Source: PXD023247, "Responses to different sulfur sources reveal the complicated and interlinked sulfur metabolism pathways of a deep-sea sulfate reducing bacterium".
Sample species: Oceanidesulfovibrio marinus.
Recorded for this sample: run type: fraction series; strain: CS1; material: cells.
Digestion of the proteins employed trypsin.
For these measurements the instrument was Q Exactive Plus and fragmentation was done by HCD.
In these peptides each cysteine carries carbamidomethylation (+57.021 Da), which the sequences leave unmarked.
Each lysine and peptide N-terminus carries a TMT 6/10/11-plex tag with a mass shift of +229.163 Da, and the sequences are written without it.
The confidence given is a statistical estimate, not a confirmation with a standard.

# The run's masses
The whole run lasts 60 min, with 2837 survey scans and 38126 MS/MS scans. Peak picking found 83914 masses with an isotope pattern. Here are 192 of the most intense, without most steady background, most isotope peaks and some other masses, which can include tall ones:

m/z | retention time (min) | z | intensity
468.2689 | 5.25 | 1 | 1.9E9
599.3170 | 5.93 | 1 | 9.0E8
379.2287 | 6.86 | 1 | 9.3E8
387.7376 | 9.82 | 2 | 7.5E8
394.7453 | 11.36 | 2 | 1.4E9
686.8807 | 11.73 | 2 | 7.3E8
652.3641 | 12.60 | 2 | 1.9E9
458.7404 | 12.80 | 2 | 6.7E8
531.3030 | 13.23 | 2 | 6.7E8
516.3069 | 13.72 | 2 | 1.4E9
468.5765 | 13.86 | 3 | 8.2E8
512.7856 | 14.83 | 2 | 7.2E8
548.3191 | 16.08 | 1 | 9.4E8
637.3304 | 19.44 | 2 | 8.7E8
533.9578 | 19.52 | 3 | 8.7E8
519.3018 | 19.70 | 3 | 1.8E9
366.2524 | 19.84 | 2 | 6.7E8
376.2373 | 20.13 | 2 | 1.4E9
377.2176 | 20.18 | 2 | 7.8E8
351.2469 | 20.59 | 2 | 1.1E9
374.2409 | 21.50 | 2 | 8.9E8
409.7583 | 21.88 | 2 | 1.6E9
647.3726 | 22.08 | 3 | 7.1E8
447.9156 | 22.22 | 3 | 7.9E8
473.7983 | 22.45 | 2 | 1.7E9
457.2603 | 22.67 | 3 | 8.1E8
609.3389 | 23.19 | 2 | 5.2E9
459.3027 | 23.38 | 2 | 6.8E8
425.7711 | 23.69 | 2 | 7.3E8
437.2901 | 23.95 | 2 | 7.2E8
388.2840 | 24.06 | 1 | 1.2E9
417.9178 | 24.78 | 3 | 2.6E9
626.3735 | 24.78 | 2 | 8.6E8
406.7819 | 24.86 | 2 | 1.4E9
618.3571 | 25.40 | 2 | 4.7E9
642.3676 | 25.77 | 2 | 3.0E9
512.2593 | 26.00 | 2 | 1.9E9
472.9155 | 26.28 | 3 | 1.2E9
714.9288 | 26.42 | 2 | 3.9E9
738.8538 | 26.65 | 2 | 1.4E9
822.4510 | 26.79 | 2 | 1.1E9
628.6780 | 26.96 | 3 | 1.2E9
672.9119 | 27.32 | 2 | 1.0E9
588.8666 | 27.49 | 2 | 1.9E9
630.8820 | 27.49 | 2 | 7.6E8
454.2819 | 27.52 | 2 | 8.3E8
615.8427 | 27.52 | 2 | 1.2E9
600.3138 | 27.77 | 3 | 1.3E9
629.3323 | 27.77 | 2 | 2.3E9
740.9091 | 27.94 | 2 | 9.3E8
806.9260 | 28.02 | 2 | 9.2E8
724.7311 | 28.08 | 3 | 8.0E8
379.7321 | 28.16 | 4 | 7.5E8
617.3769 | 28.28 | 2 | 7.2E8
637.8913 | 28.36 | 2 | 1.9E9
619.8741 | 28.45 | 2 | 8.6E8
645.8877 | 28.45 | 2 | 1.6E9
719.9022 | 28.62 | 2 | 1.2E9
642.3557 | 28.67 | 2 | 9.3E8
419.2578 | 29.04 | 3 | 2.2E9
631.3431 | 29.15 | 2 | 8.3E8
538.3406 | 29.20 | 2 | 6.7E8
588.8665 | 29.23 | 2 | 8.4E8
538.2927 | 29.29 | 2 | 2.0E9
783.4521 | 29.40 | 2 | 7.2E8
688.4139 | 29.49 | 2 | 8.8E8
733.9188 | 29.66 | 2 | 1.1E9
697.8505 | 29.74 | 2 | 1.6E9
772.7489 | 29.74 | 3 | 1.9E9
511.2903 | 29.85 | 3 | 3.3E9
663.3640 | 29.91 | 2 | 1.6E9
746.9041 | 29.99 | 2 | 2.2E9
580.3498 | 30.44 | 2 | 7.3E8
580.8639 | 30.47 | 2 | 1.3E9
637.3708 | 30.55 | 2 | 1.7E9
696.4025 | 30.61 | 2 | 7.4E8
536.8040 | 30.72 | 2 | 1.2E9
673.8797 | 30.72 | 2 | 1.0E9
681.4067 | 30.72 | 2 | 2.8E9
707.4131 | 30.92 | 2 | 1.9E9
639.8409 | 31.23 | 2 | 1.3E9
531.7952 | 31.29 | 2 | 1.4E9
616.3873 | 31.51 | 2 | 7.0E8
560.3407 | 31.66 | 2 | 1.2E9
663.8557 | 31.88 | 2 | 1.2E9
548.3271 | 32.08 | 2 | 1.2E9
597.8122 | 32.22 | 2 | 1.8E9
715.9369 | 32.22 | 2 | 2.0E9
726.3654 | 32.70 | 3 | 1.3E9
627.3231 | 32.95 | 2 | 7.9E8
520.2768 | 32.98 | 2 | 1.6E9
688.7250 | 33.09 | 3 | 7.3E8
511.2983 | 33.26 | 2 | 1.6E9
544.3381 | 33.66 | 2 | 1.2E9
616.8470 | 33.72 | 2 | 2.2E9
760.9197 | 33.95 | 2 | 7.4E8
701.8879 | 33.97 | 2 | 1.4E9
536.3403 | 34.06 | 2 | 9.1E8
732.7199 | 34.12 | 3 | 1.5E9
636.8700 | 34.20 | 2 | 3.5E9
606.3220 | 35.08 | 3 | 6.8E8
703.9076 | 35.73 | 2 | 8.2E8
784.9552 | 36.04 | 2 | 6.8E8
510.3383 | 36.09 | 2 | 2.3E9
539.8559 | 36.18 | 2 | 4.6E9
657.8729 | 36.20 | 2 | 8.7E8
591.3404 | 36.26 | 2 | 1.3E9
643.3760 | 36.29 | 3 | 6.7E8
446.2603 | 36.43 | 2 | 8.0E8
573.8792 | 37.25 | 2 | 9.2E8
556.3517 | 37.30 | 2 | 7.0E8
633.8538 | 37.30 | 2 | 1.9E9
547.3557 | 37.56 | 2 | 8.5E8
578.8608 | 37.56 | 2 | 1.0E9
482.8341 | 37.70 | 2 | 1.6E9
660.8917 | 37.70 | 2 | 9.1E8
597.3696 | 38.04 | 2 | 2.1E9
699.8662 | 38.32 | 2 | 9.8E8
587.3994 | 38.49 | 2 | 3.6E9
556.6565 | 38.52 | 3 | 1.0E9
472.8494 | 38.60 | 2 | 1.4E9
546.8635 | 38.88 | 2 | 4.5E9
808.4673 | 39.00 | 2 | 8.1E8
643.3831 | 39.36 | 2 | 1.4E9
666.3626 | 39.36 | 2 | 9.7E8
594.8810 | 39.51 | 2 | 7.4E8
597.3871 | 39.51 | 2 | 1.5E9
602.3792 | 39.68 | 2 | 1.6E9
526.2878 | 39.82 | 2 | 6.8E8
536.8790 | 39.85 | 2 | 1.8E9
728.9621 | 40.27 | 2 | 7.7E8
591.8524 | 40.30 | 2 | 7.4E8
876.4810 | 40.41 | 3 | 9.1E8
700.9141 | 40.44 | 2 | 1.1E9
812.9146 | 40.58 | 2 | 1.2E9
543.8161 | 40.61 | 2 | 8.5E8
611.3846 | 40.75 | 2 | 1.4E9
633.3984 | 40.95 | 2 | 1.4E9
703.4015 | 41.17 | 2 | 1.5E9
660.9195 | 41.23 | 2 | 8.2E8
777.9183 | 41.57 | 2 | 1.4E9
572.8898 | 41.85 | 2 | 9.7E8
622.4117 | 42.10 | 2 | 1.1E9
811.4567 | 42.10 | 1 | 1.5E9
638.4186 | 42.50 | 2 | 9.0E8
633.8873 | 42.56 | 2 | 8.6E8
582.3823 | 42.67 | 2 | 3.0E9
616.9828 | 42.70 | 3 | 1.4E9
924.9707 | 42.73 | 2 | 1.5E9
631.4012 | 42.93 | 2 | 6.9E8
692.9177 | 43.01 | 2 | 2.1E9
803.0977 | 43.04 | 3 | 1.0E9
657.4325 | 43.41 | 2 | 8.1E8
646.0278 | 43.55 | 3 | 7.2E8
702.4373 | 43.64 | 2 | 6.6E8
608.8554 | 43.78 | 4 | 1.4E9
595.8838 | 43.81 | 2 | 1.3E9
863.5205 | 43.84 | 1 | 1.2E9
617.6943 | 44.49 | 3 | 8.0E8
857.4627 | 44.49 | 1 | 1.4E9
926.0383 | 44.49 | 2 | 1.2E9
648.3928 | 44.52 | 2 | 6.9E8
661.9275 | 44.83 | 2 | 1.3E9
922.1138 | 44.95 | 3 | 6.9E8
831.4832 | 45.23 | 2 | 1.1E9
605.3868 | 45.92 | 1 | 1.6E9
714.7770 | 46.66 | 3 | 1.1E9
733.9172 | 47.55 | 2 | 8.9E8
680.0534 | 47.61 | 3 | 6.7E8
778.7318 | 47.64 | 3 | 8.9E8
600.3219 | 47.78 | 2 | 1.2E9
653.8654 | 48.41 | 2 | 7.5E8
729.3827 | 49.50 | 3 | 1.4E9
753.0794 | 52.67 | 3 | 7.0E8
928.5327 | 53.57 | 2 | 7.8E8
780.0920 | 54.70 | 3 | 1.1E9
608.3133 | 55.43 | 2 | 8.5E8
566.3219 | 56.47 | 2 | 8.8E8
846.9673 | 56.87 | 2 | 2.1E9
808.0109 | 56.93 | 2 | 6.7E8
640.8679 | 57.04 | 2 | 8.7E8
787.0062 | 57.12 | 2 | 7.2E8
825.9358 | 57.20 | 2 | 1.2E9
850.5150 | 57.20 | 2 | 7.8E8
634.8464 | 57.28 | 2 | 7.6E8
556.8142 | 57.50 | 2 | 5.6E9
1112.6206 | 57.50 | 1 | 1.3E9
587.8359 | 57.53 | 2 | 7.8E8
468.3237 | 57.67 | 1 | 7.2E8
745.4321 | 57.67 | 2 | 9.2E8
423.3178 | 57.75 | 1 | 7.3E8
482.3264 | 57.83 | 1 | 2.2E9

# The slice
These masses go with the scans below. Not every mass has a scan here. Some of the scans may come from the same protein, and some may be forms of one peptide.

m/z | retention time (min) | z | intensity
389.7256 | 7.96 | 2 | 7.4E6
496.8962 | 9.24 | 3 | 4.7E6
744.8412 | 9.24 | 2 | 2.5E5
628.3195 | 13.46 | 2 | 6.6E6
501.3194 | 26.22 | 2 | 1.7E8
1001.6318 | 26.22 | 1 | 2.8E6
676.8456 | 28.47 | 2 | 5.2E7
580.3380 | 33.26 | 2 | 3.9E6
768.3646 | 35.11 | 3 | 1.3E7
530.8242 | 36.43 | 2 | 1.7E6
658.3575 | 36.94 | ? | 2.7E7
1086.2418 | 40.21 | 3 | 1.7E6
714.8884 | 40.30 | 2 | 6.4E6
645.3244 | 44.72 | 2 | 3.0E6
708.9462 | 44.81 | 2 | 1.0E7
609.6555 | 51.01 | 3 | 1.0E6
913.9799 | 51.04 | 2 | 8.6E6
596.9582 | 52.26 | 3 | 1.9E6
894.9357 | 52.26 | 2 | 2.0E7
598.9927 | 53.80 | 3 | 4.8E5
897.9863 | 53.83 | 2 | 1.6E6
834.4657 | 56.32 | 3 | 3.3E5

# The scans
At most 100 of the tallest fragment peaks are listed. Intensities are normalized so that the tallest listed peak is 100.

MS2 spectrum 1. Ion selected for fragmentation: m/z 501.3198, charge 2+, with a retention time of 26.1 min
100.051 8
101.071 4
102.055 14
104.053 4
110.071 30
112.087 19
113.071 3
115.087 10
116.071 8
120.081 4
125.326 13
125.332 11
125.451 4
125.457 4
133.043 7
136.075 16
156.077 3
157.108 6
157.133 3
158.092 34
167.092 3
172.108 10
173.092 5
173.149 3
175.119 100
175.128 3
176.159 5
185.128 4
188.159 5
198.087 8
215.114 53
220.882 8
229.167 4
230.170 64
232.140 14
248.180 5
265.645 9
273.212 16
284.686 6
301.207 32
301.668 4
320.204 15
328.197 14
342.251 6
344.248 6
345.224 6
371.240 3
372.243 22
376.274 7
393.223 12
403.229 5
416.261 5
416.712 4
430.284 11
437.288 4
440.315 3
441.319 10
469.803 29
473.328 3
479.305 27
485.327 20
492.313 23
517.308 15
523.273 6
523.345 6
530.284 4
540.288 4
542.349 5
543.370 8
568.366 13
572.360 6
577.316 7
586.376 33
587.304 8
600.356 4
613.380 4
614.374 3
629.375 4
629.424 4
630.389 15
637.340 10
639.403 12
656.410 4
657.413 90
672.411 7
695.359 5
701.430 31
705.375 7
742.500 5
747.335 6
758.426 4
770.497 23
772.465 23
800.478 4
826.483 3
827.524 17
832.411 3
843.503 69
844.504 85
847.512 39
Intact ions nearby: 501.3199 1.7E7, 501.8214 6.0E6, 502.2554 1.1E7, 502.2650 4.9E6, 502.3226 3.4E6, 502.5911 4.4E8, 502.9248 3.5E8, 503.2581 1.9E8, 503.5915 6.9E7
Peaks accounted for: imm(R-NH3) = 112.087, y1-H2O+ = 157.108, internal AL-CO = 157.133, y1-NH3+ = 158.092, internal TA = 173.092, y1+ = 175.119, internal AL = 185.128, y2-NH3+ = 215.114, intact tag = 230.170, y2+ = 232.140, a1+ = 273.212, b1+ = 301.207, y3-NH3+ = 328.197, a2+ = 344.248, y3+ = 345.224, b2+ = 372.243, y4+ = 416.261, b3+ = 485.327, prec-H2O++ = 492.313, y5+ = 517.308, b4-H2O+ = 568.366, b4+ = 586.376, y6+ = 630.389, b5-H2O+ = 639.403, b5+ = 657.413, y7+ = 701.430, a6+ = 742.500, b6+ = 770.497, b7+ = 827.524
Rank 1: AALTAIGR (0.99)

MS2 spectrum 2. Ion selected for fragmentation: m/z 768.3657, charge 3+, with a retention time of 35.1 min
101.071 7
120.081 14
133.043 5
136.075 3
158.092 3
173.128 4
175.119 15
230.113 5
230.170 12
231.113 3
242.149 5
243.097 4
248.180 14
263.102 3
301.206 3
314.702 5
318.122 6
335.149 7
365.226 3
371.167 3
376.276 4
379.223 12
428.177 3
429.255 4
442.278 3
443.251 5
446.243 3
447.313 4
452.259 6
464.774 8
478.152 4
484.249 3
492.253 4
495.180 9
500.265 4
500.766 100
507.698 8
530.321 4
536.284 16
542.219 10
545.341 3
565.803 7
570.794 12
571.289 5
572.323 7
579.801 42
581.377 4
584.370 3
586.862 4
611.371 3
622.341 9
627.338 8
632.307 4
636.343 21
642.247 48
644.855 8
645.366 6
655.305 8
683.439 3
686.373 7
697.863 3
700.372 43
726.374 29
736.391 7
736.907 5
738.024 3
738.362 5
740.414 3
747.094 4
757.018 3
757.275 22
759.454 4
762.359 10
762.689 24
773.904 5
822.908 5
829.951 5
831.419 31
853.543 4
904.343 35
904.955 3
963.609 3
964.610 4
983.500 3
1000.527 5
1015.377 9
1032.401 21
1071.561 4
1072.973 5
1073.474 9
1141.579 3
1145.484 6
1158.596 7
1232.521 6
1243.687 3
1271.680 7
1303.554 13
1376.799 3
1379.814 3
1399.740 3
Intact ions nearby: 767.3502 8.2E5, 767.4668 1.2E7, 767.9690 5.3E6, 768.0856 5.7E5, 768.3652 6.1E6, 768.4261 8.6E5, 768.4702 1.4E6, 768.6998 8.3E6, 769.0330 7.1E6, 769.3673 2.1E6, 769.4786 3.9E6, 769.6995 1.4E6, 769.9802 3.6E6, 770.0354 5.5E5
Peaks accounted for: imm(Q) = 101.071, imm(F) = 120.081, imm(C(cam)) = 133.043, y1-NH3+ = 158.092, y1+ = 175.119, intact tag = 230.170, internal LQ = 242.149, internal FD = 263.102, b3++ = 314.702, y2-NH3+ = 318.122, y2+ = 335.149, b4++ = 379.223, b5++ = 443.251, y3-NH3+ = 478.152, b6-NH3++ = 492.253, y3+ = 495.180, b6++ = 500.766, y7-H2O++ = 507.698, b7++ = 536.284, b8-H2O++ = 570.794, b8-NH3++ = 571.289, b8++ = 579.801, b3-NH3+ = 611.371, b9-H2O++ = 627.338, b9++ = 636.343, y4+ = 642.247, b10++ = 700.372, b4-NH3+ = 740.414, y5+ = 757.275, prec-H2O+++ = 762.359, prec-NH3+++ = 762.689, b11++ = 773.904, b12-NH3++ = 822.908, b12++ = 831.419, y6+ = 904.343, b13++ = 904.955, b6-NH3+ = 983.500, b6+ = 1000.527, y7-NH3+ = 1015.377, y7+ = 1032.401, b7+ = 1071.561, y8+ = 1145.484, b8+ = 1158.596, y9+ = 1232.521, a9+ = 1243.687, b9+ = 1271.680, y10+ = 1303.554, b10+ = 1399.740
Rank 1: IREEQDASLQFDFCCR (0.99)

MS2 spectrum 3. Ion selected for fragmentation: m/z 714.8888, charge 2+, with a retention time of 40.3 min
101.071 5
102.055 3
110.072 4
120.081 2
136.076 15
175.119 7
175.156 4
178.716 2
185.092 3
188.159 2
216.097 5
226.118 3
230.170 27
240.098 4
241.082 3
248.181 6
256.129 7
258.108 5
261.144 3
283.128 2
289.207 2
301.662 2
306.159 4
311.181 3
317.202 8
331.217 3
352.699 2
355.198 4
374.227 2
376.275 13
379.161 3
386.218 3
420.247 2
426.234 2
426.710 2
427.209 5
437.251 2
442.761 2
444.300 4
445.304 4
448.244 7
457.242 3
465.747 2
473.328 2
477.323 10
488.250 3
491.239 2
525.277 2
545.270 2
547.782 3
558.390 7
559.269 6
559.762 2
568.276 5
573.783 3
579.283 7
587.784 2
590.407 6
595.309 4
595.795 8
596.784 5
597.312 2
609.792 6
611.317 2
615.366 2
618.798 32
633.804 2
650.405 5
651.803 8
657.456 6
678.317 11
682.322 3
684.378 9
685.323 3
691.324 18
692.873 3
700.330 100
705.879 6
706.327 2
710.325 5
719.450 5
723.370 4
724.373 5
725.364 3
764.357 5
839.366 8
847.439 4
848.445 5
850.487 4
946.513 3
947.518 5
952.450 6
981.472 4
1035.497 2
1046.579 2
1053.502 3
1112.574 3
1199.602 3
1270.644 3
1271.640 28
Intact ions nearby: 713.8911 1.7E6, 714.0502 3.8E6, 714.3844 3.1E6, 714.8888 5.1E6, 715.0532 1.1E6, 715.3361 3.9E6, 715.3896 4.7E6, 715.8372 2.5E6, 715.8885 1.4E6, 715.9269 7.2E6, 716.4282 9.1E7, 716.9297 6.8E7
Peaks accounted for: imm(E) = 102.055, intact tag = 230.170, a1+ = 289.207, b1+ = 317.202, y1+ = 376.275, a2+ = 420.247, b2+ = 448.244, y2+ = 477.323, y7-H2O++ = 547.782, b3+ = 579.283, y3+ = 590.407, prec-H2O++ = 705.879, b4+ = 710.325, y4+ = 719.450, b5+ = 839.366, y5+ = 850.487, b6+ = 952.450, b7+ = 1053.502, y7+ = 1112.574
Rank 1: SMMMELTK (0.99)
Further peaks fit a co-eluting peptide: M[Oxidation]FAQEQLVVYPAQGVGR (3+, m/z 713.38): y1+ = 175.119, b3+ = 595.309, y7+ = 684.378, b4+ = 723.370, y8+ = 847.439, y9+ = 946.513

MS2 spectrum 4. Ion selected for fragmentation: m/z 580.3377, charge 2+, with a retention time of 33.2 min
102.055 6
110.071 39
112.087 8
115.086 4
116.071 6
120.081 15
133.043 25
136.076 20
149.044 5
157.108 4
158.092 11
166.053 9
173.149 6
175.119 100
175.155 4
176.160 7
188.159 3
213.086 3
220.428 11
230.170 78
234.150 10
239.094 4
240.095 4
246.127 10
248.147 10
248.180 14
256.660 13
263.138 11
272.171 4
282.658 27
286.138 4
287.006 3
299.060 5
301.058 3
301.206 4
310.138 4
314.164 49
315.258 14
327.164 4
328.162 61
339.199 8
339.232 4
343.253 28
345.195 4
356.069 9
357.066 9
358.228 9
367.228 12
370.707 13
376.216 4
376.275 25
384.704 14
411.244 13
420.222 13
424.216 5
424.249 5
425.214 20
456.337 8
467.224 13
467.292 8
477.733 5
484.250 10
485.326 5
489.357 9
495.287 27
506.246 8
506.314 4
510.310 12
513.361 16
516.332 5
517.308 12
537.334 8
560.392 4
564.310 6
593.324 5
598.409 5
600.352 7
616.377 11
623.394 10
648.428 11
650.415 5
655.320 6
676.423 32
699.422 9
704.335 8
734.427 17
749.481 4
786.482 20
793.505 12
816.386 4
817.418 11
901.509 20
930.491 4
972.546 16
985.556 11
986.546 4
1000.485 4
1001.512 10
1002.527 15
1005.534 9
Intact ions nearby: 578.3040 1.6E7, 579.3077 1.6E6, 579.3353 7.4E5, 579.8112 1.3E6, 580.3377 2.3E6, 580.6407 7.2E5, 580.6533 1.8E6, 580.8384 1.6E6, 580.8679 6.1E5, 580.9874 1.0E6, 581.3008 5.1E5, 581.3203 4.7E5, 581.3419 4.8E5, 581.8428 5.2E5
Peaks accounted for: imm(R-NH3) = 112.087, imm(Y) = 136.076, y1-H2O+ = 157.108, y1-NH3+ = 158.092, y1+ = 175.119, intact tag = 230.170, internal PPD = 310.138, a1+ = 315.258, b1+ = 343.253, b2+ = 456.337, y4-NH3+ = 467.224, y4+ = 484.250, b3+ = 513.361, a4+ = 648.428, b4+ = 676.423, y6+ = 704.335, y7+ = 817.418, b7+ = 985.556
Rank 1: LLGYPPDR (0.50); alternatively something unlisted (0.50)

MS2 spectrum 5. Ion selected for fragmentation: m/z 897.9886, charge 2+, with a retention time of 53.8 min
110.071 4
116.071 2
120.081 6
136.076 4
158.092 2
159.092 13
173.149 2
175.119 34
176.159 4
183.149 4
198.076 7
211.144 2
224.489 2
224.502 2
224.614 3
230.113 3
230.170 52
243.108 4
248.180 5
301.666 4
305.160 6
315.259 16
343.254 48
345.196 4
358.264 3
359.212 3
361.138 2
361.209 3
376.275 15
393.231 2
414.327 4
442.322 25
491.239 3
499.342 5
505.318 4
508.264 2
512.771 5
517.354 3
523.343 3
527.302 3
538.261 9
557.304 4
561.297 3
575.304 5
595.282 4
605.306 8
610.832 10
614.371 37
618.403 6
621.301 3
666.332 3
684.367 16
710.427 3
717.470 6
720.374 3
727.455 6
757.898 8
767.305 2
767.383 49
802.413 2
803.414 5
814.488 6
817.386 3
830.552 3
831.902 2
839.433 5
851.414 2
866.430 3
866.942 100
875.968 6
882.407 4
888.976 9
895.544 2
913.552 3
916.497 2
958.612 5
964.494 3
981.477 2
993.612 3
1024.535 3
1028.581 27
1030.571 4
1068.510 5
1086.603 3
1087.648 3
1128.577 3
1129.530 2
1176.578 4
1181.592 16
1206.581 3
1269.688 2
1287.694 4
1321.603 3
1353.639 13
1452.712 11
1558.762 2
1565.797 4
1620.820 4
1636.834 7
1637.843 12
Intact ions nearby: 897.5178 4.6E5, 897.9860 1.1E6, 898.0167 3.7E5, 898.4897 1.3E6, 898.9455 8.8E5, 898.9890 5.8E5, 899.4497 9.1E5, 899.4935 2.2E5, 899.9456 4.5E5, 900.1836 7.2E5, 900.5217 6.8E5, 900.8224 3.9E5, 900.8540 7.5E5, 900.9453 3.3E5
Peaks accounted for: imm(F) = 120.081, y1-NH3+ = 158.092, imm(W) = 159.092, y1+ = 175.119, intact tag = 230.170, y2-NH3+ = 305.160, a1+ = 315.259, b1+ = 343.254, a2+ = 414.327, b2+ = 442.322, y8++ = 491.239, b3+ = 499.342, y3+ = 508.264, b4+ = 614.371, y5+ = 666.332, b5+ = 727.455, y6+ = 767.383, b6+ = 814.488, y7+ = 882.407, prec-H2O++ = 888.976, b7-H2O+ = 895.544, b7+ = 913.552, y8+ = 981.477, b8+ = 1028.581, y9+ = 1068.510, y10+ = 1181.592, b11-H2O+ = 1269.688, b11+ = 1287.694, y12+ = 1353.639, y13+ = 1452.712
Rank 1: LVGDLSVDTGTWFR (0.99)
Further peaks fit a co-eluting peptide: MVDFEIPDAM[Oxidation]LDR (2+, m/z 898.94): b3+ = 575.304, y5+ = 621.301, b5+ = 851.414, b6+ = 964.494, b8+ = 1176.578

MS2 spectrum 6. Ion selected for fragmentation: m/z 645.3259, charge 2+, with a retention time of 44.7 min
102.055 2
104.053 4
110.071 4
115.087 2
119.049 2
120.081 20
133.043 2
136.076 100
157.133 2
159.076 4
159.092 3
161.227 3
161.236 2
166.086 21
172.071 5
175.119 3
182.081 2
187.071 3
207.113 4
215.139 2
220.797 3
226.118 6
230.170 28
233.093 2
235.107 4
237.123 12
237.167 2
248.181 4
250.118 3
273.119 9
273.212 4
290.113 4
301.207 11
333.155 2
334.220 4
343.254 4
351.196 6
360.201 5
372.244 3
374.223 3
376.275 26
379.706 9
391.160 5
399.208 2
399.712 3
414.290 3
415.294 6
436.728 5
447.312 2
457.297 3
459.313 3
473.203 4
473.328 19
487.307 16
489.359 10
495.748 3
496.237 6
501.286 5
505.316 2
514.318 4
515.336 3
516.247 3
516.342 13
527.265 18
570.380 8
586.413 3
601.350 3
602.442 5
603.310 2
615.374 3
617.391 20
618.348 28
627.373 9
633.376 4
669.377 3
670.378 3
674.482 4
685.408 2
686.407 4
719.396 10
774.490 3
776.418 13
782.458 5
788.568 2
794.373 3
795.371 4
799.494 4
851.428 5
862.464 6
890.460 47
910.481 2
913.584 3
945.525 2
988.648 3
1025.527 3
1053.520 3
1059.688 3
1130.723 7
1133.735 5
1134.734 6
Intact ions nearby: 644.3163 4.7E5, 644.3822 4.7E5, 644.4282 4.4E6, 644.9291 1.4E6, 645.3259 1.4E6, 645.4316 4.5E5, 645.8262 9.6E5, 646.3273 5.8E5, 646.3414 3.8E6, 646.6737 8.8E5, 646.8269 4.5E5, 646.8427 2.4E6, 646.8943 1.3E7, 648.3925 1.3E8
Peaks accounted for: imm(M) = 104.053, imm(F) = 120.081, imm(Y) = 136.076, y1+ = 166.086, intact tag = 230.170, y2+ = 237.123, internal TGN = 273.119, b2+ = 374.223, a3+ = 459.313, b3+ = 487.307, b4+ = 618.348, b5+ = 719.396, b6+ = 776.418, a7+ = 862.464, b7+ = 890.460, a8+ = 1025.527, b8+ = 1053.520
Rank 1: GSIMTGNYAF (0.99)

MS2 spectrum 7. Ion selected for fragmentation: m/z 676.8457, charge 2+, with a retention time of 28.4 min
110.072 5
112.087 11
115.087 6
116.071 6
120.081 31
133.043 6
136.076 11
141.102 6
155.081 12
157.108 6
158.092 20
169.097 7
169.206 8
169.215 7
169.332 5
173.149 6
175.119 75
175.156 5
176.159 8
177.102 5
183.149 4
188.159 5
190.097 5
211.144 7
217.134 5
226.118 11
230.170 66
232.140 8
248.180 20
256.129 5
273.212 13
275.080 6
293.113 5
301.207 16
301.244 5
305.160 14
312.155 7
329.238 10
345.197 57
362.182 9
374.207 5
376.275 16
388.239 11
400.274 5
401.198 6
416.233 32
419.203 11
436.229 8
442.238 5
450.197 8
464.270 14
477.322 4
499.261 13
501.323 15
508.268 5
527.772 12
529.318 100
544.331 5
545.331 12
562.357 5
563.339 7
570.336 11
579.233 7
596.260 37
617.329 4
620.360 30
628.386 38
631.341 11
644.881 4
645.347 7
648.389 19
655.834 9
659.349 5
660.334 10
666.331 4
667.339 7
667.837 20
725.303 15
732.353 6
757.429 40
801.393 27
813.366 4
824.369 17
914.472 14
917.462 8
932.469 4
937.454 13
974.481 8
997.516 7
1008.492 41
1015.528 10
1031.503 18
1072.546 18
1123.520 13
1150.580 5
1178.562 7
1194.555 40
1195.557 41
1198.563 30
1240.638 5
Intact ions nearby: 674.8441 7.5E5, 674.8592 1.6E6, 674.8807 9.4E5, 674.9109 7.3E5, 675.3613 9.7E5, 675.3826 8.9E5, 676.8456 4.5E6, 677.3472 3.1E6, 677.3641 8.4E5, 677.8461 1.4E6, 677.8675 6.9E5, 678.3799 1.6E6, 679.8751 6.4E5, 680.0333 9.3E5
Peaks accounted for: imm(R-NH3) = 112.087, imm(F) = 120.081, imm(C(cam)) = 133.043, y1-H2O+ = 157.108, y1-NH3+ = 158.092, y1+ = 175.119, intact tag = 230.170, internal CGG = 275.080, y2-NH3+ = 305.160, b1+ = 345.197, y3-NH3+ = 362.182, a2+ = 388.239, b2+ = 416.233, y4-NH3+ = 419.203, y4+ = 436.229, a3+ = 501.323, b3+ = 529.318, y5-NH3+ = 579.233, y5+ = 596.260, b4+ = 628.386, prec-H2O++ = 667.837, y6+ = 725.303, b5+ = 757.429, y7+ = 824.369, b6+ = 917.462, y8+ = 937.454, b7+ = 974.481, y9+ = 1008.492, b8+ = 1031.503, a9+ = 1150.580, b9+ = 1178.562
Rank 1: DALVECGGFR (0.99)

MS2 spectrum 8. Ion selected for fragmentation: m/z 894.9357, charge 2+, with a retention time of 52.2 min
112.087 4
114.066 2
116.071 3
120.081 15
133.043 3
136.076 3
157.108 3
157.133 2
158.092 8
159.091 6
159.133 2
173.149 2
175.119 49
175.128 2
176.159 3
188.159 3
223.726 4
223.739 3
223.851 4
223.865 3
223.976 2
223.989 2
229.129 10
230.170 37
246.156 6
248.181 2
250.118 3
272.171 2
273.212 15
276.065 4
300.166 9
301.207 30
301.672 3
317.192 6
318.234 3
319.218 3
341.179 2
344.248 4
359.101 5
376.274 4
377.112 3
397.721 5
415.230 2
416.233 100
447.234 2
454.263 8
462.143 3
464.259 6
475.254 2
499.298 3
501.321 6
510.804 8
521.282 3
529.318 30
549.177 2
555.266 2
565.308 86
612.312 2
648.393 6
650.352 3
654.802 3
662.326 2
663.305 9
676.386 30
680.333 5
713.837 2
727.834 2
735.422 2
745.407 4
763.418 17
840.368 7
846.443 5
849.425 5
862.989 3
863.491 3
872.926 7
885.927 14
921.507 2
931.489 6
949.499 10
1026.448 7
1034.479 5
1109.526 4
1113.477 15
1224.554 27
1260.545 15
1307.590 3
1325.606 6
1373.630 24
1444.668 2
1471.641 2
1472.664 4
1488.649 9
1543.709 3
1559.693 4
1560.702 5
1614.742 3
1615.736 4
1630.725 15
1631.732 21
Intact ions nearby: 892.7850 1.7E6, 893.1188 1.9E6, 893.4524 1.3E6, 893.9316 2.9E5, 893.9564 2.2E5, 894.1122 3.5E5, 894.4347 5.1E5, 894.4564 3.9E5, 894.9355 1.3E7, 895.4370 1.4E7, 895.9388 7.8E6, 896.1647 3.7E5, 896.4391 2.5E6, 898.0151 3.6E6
Peaks accounted for: imm(R-NH3) = 112.087, imm(F) = 120.081, imm(C(cam)) = 133.043, y1-H2O+ = 157.108, y1-NH3+ = 158.092, imm(W) = 159.091, y1+ = 175.119, y2-NH3+ = 229.129, intact tag = 230.170, y2+ = 246.156, a1+ = 273.212, internal CD = 276.065, y3-NH3+ = 300.166, b1+ = 301.207, y3+ = 317.192, internal CDT-H2O = 359.101, internal CDT = 377.112, b2+ = 416.233, y4-NH3+ = 447.234, internal WCD = 462.143, y4+ = 464.259, a3+ = 501.321, b3+ = 529.318, internal SWCD = 549.177, y5+ = 565.308, a4+ = 648.393, y6-H2O+ = 662.326, y6-NH3+ = 663.305, b4+ = 676.386, y6+ = 680.333, a5+ = 735.422, b5-H2O+ = 745.407, b5+ = 763.418, y7+ = 840.368, prec-H2O++ = 885.927, a6+ = 921.507, b6-H2O+ = 931.489, b6+ = 949.499, y8+ = 1026.448, b7+ = 1109.526, y9+ = 1113.477, b8+ = 1224.554, y10+ = 1260.545, b9-H2O+ = 1307.590, b9+ = 1325.606, y11+ = 1373.630, a10+ = 1444.668, y12-NH3+ = 1471.641, b10+ = 1472.664, y12+ = 1488.649, b11+ = 1543.709, b12+ = 1614.742, b12+ iso1 = 1615.736
Rank 1: ADLFSWCDTFAAR (0.99)

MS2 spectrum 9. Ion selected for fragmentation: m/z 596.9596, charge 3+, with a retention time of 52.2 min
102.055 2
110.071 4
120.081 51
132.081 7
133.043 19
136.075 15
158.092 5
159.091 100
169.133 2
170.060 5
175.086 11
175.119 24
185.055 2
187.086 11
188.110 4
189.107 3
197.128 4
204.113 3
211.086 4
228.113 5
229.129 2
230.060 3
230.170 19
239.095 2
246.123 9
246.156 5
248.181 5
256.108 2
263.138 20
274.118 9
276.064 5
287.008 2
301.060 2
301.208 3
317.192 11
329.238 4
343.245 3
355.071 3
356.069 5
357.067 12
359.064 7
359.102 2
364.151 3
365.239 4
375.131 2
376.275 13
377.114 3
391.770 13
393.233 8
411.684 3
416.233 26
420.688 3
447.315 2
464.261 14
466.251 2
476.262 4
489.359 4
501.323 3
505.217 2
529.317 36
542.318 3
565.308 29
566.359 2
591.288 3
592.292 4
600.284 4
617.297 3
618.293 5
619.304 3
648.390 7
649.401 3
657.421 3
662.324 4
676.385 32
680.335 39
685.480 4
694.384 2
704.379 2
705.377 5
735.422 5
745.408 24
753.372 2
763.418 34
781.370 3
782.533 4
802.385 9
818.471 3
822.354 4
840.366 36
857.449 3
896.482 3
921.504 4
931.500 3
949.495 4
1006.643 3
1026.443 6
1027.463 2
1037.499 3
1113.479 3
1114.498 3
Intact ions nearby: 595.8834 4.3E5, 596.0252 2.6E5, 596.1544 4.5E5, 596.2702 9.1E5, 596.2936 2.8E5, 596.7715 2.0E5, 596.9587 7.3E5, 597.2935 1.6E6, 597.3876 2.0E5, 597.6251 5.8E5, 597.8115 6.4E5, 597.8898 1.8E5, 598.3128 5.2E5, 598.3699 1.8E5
The same neutral mass as scan 8, in a different charge state and at about the same time. Recurring here: scan 8's y2+, y3+, y4+, y5+, y6+, y7+, y8+ and y9+.
Peaks accounted for: imm(F) = 120.081, imm(C(cam)) = 133.043, y1-NH3+ = 158.092, imm(W) = 159.091, y1+ = 175.119, y2-NH3+ = 229.129, intact tag = 230.170, internal SW-CO = 246.123, y2+ = 246.156, internal SW-H2O = 256.108, internal SW = 274.118, internal CD = 276.064, b1+ = 301.208, y3+ = 317.192, internal CDT-H2O = 359.102, internal DTF = 364.151, internal CDT = 377.114, y7-H2O++ = 411.684, b2+ = 416.233, y7++ = 420.688, y4+ = 464.261, a3+ = 501.323, y8-NH3++ = 505.217, b3+ = 529.317, y5+ = 565.308, a4+ = 648.390, y6-H2O+ = 662.324, b4+ = 676.385, y6+ = 680.335, a5+ = 735.422, b5-H2O+ = 745.408, b5+ = 763.418, y7-H2O+ = 822.354, y7+ = 840.366, a6+ = 921.504, b6+ = 949.495, y8+ = 1026.443, y9+ = 1113.479
Rank 1: ADLFSWCDTFAAR (0.99)

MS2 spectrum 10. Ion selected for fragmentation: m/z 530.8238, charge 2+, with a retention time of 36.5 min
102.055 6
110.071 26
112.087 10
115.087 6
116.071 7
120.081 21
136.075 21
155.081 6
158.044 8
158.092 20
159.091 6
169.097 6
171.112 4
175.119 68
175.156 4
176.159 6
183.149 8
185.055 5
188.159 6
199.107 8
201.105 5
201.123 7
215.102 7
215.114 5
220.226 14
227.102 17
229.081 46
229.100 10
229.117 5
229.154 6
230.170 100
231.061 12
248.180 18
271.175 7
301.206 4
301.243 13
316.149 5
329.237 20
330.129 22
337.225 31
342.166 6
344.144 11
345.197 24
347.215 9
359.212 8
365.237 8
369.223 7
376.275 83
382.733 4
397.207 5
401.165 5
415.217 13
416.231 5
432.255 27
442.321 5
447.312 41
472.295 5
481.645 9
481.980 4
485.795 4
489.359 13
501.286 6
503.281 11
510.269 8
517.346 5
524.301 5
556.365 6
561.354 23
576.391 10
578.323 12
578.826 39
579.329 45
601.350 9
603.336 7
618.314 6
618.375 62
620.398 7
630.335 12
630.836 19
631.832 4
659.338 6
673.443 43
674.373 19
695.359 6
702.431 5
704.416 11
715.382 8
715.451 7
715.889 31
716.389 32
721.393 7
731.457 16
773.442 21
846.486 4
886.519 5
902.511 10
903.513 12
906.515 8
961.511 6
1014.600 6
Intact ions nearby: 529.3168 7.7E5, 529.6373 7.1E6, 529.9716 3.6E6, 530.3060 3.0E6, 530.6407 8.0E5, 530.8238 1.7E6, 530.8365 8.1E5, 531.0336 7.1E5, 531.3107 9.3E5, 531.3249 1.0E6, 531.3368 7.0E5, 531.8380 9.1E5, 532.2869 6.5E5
Peaks accounted for: imm(E) = 102.055, imm(R-NH3) = 112.087, y1-NH3+ = 158.092, y1+ = 175.119, intact tag = 230.170, y2-NH3+ = 271.175, b1+ = 359.212, b2+ = 472.295, b3+ = 603.336, b4+ = 674.373, y6+ = 702.431, b5+ = 773.442, b6+ = 886.519
Rank 1: EIMAVIR (0.60); alternatively something unlisted (0.40)

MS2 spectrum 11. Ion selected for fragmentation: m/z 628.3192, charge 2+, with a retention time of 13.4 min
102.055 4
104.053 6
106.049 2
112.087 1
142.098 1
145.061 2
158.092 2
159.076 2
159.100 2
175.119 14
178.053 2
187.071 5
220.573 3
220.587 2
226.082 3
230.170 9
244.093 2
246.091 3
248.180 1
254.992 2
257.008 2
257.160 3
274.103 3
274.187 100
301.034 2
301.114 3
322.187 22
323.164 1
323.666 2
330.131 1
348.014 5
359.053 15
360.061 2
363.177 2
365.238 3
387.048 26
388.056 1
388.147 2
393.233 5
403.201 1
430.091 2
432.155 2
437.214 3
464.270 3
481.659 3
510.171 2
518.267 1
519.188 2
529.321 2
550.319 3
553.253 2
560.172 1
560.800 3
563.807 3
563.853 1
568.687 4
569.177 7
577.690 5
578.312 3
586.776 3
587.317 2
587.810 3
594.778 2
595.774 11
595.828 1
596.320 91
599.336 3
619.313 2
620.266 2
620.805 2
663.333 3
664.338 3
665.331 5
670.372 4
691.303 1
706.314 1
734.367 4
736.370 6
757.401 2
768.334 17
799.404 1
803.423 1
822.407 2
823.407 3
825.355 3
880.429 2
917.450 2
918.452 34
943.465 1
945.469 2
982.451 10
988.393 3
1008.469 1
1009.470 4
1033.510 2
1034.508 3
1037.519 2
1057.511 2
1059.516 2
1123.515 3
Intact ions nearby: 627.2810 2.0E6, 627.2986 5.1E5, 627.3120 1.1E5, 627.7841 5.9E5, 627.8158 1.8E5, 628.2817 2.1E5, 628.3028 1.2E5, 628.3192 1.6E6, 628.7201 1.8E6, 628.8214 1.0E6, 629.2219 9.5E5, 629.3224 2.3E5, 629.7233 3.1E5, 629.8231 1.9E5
Peaks accounted for: imm(M) = 104.053, imm(R-NH3) = 112.087, y1-NH3+ = 158.092, y1+ = 175.119, intact tag = 230.170, y2-NH3+ = 257.160, y2+ = 274.187, a1+ = 365.238, b1+ = 393.233, b2+ = 464.270, a3+ = 550.319, b3+ = 578.312, prec-CH4SO++ = 596.320, prec-H2O++ = 619.313, y8-CH4SO+ = 799.404, b6-CH4SO+ = 803.423, b7-CH4SO+ = 918.452, b7+ = 982.451
Rank 1: YANM[Oxidation]AADVR (0.95)

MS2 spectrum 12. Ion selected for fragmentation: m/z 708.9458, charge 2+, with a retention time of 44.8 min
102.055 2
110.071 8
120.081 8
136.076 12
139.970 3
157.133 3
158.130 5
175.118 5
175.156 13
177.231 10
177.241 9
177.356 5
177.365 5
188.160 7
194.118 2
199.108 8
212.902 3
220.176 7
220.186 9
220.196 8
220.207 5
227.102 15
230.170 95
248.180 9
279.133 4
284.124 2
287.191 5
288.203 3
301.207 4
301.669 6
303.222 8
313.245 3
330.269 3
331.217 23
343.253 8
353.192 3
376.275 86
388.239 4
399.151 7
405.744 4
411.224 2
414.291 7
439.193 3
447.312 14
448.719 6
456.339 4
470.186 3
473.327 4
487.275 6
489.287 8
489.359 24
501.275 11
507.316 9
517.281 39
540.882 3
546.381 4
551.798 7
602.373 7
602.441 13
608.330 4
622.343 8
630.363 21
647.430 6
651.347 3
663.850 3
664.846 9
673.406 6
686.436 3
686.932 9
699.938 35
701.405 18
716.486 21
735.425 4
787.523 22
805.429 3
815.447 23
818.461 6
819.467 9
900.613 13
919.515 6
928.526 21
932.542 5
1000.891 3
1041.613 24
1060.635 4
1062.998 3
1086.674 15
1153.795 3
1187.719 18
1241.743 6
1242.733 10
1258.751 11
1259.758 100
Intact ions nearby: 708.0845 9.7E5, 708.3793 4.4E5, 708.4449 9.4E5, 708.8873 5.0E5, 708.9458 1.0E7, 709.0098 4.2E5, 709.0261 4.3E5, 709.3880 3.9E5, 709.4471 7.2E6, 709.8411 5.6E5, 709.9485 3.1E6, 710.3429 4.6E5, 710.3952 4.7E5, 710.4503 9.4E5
Peaks accounted for: imm(E) = 102.055, intact tag = 230.170, a1+ = 303.222, b1+ = 331.217, y1+ = 376.275, b2+ = 388.239, a3+ = 489.287, y2+ = 489.359, b3+ = 517.281, a4+ = 602.373, y3+ = 602.441, b4+ = 630.363, a5+ = 673.406, prec-H2O++ = 699.938, b5+ = 701.405, y4+ = 716.486, y5+ = 787.523, b6+ = 815.447, y6+ = 900.613, b7+ = 928.526, b8+ = 1041.613, y8+ = 1086.674
Rank 1: TGELANLLK (0.99)

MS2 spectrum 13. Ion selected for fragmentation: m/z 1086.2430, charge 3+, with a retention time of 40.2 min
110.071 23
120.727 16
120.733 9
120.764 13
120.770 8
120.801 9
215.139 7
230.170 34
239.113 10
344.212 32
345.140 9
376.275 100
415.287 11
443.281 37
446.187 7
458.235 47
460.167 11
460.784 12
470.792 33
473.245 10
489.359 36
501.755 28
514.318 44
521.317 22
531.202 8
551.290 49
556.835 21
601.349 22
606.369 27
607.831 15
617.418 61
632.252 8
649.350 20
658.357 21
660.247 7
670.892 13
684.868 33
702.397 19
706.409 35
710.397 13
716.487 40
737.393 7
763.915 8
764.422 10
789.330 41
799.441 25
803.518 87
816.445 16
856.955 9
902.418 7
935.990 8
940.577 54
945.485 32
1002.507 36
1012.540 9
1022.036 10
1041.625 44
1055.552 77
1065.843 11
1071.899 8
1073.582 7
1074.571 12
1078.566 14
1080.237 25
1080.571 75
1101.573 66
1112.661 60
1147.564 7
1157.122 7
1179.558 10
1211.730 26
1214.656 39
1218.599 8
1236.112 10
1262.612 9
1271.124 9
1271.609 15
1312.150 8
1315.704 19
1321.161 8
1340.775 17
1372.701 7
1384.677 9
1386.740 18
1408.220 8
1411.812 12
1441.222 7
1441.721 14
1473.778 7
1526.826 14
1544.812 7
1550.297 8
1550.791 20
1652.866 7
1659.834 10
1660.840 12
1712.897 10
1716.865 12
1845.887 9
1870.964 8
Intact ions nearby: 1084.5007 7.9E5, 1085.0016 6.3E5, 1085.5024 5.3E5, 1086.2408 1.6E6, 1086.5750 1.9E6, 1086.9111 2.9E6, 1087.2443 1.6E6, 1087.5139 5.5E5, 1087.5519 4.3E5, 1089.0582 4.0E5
Peaks accounted for: imm(H) = 110.071, internal LT = 215.139, intact tag = 230.170, internal TH = 239.113, b1+ = 344.212, internal TNE = 345.140, y1+ = 376.275, a2+ = 415.287, b2+ = 443.281, y6++ = 470.792, y2+ = 489.359, b3+ = 514.318, y7++ = 521.317, y8++ = 556.835, b4+ = 601.349, y9++ = 606.369, y3+ = 617.418, y10++ = 670.892, b5+ = 702.397, y11++ = 706.409, y4+ = 716.487, y12++ = 763.915, y12++ iso1 = 764.422, y13++ = 799.441, y5+ = 803.518, b6+ = 816.445, y14++ = 856.955, y16++ = 935.990, y6+ = 940.577, b7+ = 945.485, b8+ = 1002.507, y18++ = 1022.036, y7+ = 1041.625, a9+ = 1073.582, y19++ = 1078.566, prec-H2O+++ = 1080.237, prec-NH3+++ = 1080.571, b9+ = 1101.573, y8+ = 1112.661, y9+ = 1211.730, b10+ = 1214.656, b23-H2O++ = 1218.599, b24-NH3++ = 1262.612, b24++ = 1271.124, b11+ = 1315.704, y10+ = 1340.775, b26++ = 1384.677, b12+ = 1386.740, y11+ = 1411.812, b27++ = 1441.222, b27++ iso1 = 1441.721, b13+ = 1473.778, y12+ = 1526.826, b14+ = 1544.812, b15+ = 1659.834, b15+ iso1 = 1660.840, y14+ = 1712.897, b17+ = 1845.887, y16+ = 1870.964
Rank 1: NVASTNEGVLTASADADAEVATHSVQIK (0.99)

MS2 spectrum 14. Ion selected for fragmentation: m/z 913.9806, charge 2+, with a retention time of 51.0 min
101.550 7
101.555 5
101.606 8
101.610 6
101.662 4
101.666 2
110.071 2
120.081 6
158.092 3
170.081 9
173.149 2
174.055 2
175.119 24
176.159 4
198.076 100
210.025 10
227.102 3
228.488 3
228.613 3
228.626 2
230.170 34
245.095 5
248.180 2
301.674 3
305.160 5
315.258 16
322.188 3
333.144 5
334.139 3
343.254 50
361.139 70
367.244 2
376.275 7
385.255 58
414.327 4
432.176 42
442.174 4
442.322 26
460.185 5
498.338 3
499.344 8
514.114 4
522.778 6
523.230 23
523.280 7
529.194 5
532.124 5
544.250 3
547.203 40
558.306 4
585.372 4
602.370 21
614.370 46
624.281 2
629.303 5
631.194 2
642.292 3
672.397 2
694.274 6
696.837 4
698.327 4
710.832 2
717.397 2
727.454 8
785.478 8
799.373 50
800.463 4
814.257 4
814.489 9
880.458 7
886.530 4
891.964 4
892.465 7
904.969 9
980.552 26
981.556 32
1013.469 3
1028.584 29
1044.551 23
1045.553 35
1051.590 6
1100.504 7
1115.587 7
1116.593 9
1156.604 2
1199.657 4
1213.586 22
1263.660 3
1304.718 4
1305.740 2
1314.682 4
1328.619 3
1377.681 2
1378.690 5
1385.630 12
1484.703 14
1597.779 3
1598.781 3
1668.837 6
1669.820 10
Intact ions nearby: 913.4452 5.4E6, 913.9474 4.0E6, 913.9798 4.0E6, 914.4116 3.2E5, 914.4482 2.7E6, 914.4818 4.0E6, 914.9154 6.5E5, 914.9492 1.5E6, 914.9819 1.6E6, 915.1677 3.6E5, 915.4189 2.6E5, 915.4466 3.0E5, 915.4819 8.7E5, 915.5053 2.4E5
Relative to scan 5, this peptide measures about 31.98 Da heavier. Recurring here: that scan's b1+, b2+, b3+, b4+, b5+, b6+, b8+ and y1+. Shifted by that mass: scan 5's y5+ to 698.327, y6+ to 799.373, y8+ to 1013.469, y9+ to 1100.504, y10+ to 1213.586.
Peaks accounted for: imm(F) = 120.081, y1-NH3+ = 158.092, y1+ = 175.119, intact tag = 230.170, y2-NH3+ = 305.160, a1+ = 315.258, y2+ = 322.188, b1+ = 343.254, a2+ = 414.327, b2+ = 442.322, b3+ = 499.344, y3-NH3+ = 523.230, b4+ = 614.370, y4-NH3+ = 624.281, y5+ = 698.327, b5+ = 727.454, y6+ = 799.373, b6+ = 814.489, prec-H2O++ = 904.969, y8+ = 1013.469, b8+ = 1028.584, y9+ = 1100.504, y10+ = 1213.586, y11+ = 1328.619, y12+ = 1385.630, y13+ = 1484.703
Rank 1: LVGDLSVDTGTW[Dioxidation]FR (0.90)

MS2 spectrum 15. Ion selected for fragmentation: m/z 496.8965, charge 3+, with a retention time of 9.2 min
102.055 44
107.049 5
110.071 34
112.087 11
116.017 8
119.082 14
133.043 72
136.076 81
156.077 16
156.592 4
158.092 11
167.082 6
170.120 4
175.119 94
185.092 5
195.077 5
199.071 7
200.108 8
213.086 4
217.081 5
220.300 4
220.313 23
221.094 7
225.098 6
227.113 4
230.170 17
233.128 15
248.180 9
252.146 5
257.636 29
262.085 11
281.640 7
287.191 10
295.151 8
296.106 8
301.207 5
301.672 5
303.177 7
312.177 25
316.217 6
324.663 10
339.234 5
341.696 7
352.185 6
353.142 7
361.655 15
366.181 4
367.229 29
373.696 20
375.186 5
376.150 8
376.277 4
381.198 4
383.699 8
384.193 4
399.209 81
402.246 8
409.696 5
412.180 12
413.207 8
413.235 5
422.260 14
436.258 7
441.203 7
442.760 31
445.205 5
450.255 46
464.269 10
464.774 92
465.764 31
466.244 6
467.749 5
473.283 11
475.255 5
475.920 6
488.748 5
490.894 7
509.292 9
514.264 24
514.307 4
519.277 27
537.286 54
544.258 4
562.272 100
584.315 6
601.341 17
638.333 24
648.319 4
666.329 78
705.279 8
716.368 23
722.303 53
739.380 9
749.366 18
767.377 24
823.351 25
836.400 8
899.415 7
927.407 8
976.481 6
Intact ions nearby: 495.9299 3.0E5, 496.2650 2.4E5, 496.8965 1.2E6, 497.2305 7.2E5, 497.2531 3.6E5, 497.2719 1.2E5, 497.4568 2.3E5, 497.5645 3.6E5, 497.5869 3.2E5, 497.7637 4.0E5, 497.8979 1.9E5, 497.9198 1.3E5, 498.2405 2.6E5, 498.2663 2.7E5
Peaks accounted for: imm(E) = 102.055, imm(H) = 110.071, imm(R-NH3) = 112.087, imm(C(cam)) = 133.043, imm(Y) = 136.076, y2++ = 156.592, y1-NH3+ = 158.092, y1+ = 175.119, internal SE-H2O = 199.071, y3++ = 200.108, internal SE = 217.081, internal SH = 225.098, intact tag = 230.170, internal TC = 262.085, y4++ = 281.640, b1+ = 287.191, y2-NH3+ = 295.151, y2+ = 312.177, y5-NH3++ = 353.142, y5++ = 361.655, y3-H2O+ = 381.198, y3+ = 399.209, y6++ = 412.180, a2+ = 422.260, b2+ = 450.255, prec-H2O+++ = 490.894, a3+ = 509.292, b3-H2O+ = 519.277, b3+ = 537.286, y4-H2O+ = 544.258, y4+ = 562.272, a4+ = 638.333, b4-H2O+ = 648.319, b4+ = 666.329, y5-NH3+ = 705.279, y5+ = 722.303, a5+ = 739.380, b5-H2O+ = 749.366, b5+ = 767.377, y6+ = 823.351, a6+ = 899.415, b6+ = 927.407
Rank 1: GYSETCYSHR (0.99)
Further peaks fit a co-eluting peptide: HM[Oxidation]PYDQAVQR (3+, m/z 497.25): y2+ = 303.177, y3+ = 402.246, y4+ = 473.283, b2+ = 514.264, y5+ = 601.341, y6+ = 716.368, y8+ = 976.481

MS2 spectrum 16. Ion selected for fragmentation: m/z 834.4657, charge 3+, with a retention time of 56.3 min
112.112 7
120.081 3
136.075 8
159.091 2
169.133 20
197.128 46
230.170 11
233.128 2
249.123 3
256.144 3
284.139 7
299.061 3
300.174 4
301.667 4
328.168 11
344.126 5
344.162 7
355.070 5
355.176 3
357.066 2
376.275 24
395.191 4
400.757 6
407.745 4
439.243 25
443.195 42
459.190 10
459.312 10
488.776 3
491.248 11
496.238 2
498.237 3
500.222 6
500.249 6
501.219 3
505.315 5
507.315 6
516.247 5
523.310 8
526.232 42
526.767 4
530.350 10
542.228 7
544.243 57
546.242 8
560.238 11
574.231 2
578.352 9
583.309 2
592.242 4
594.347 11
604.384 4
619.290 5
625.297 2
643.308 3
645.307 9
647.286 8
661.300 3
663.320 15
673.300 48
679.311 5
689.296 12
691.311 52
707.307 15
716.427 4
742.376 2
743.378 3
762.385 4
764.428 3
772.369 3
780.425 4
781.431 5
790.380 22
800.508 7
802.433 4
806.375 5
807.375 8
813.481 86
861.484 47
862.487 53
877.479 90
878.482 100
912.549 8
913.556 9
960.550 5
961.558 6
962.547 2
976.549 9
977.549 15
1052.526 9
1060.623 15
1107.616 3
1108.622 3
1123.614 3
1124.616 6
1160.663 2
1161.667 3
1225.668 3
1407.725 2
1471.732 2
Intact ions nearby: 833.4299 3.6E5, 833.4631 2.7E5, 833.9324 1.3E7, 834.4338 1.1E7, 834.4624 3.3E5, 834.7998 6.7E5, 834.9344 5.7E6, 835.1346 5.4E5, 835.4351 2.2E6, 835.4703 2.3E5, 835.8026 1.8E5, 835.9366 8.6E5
Peaks accounted for: imm(Y) = 136.075, intact tag = 230.170, y1+ = 376.275, y5++ = 400.757, y2+ = 505.315, y8-H2O++ = 578.352, y3+ = 604.384, y10-H2O++ = 716.427, y5+ = 800.508, b8+ = 1052.526, y7+ = 1060.623
Rank 1: AM[Oxidation]ALEYGAIYLPYPVVEK (0.90)

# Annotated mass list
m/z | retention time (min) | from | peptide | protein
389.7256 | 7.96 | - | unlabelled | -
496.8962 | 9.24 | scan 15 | GYSETCYSHR | Glycosyltransferase family 2 protein (A0A6P1ZHG8)
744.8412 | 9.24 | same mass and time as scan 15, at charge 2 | GYSETCYSHR | Glycosyltransferase family 2 protein (A0A6P1ZHG8)
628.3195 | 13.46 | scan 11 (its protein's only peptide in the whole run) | YANM[Oxidation]AADVR | panB (rests on one peptide)
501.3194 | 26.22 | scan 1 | AALTAIGR | Fumarate reductase iron-sulfur subunit (A0A6P1ZFC1)
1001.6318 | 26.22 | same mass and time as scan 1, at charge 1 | AALTAIGR | Fumarate reductase iron-sulfur subunit (A0A6P1ZFC1)
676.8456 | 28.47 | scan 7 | DALVECGGFR | Glycosyltransferase family 2 protein (A0A6P1ZHG8)
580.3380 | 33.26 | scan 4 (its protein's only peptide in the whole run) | LLGYPPDR (only a guess) | FtsX-like permease family protein (A0A6P1ZGK5), if the peptide is right (rests on one peptide)
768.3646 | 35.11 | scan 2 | IREEQDASLQFDFCCR | Fumarate reductase iron-sulfur subunit (A0A6P1ZFC1)
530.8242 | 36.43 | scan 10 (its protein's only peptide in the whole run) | EIMAVIR (uncertain) | P-II family nitrogen regulator (A0A6P1ZMX6), if the peptide is right (rests on one peptide)
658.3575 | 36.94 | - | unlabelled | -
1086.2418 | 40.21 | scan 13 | NVASTNEGVLTASADADAEVATHSVQIK | Flagellar hook-associated protein 2 (A0ABX6NHI2)
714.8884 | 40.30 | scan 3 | SMMMELTK | Flagellar hook-associated protein 2 (A0ABX6NHI2)
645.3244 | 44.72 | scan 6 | GSIMTGNYAF | Flagellar hook-associated protein 2 (A0ABX6NHI2)
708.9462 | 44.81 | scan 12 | TGELANLLK | Flagellar hook-associated protein 2 (A0ABX6NHI2)
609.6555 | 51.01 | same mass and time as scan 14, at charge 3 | LVGDLSVDTGTW[Dioxidation]FR | Fumarate reductase iron-sulfur subunit (A0A6P1ZFC1)
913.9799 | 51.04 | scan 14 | LVGDLSVDTGTW[Dioxidation]FR | Fumarate reductase iron-sulfur subunit (A0A6P1ZFC1)
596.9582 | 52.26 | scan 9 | ADLFSWCDTFAAR | Glycosyltransferase family 2 protein (A0A6P1ZHG8)
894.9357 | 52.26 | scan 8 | ADLFSWCDTFAAR | Glycosyltransferase family 2 protein (A0A6P1ZHG8)
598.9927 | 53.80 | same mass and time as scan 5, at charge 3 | LVGDLSVDTGTWFR | Fumarate reductase iron-sulfur subunit (A0A6P1ZFC1)
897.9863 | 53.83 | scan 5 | LVGDLSVDTGTWFR | Fumarate reductase iron-sulfur subunit (A0A6P1ZFC1)
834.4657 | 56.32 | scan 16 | AM[Oxidation]ALEYGAIYLPYPVVEK | Glycosyltransferase family 2 protein (A0A6P1ZHG8)

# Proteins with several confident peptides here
- Scans 1, 2, 5 and 14: 3 peptides of Fumarate reductase iron-sulfur subunit (DQK91_19495, A0A6P1ZFC1). These scans cover residues 43-58, 98-111 and 234-241 of its 250 residues.
- Scans 3, 6, 12 and 13: 4 peptides of Flagellar hook-associated protein 2 (E8L03_09570, A0ABX6NHI2). These scans cover residues 80-107, 297-304, 312-321 and 490-498 of its 571 residues.
- Scans 7, 8, 9, 15 and 16: 4 peptides of Glycosyltransferase family 2 protein (DQK91_07770, A0A6P1ZHG8). These scans cover residues 178-228 of its 275 residues.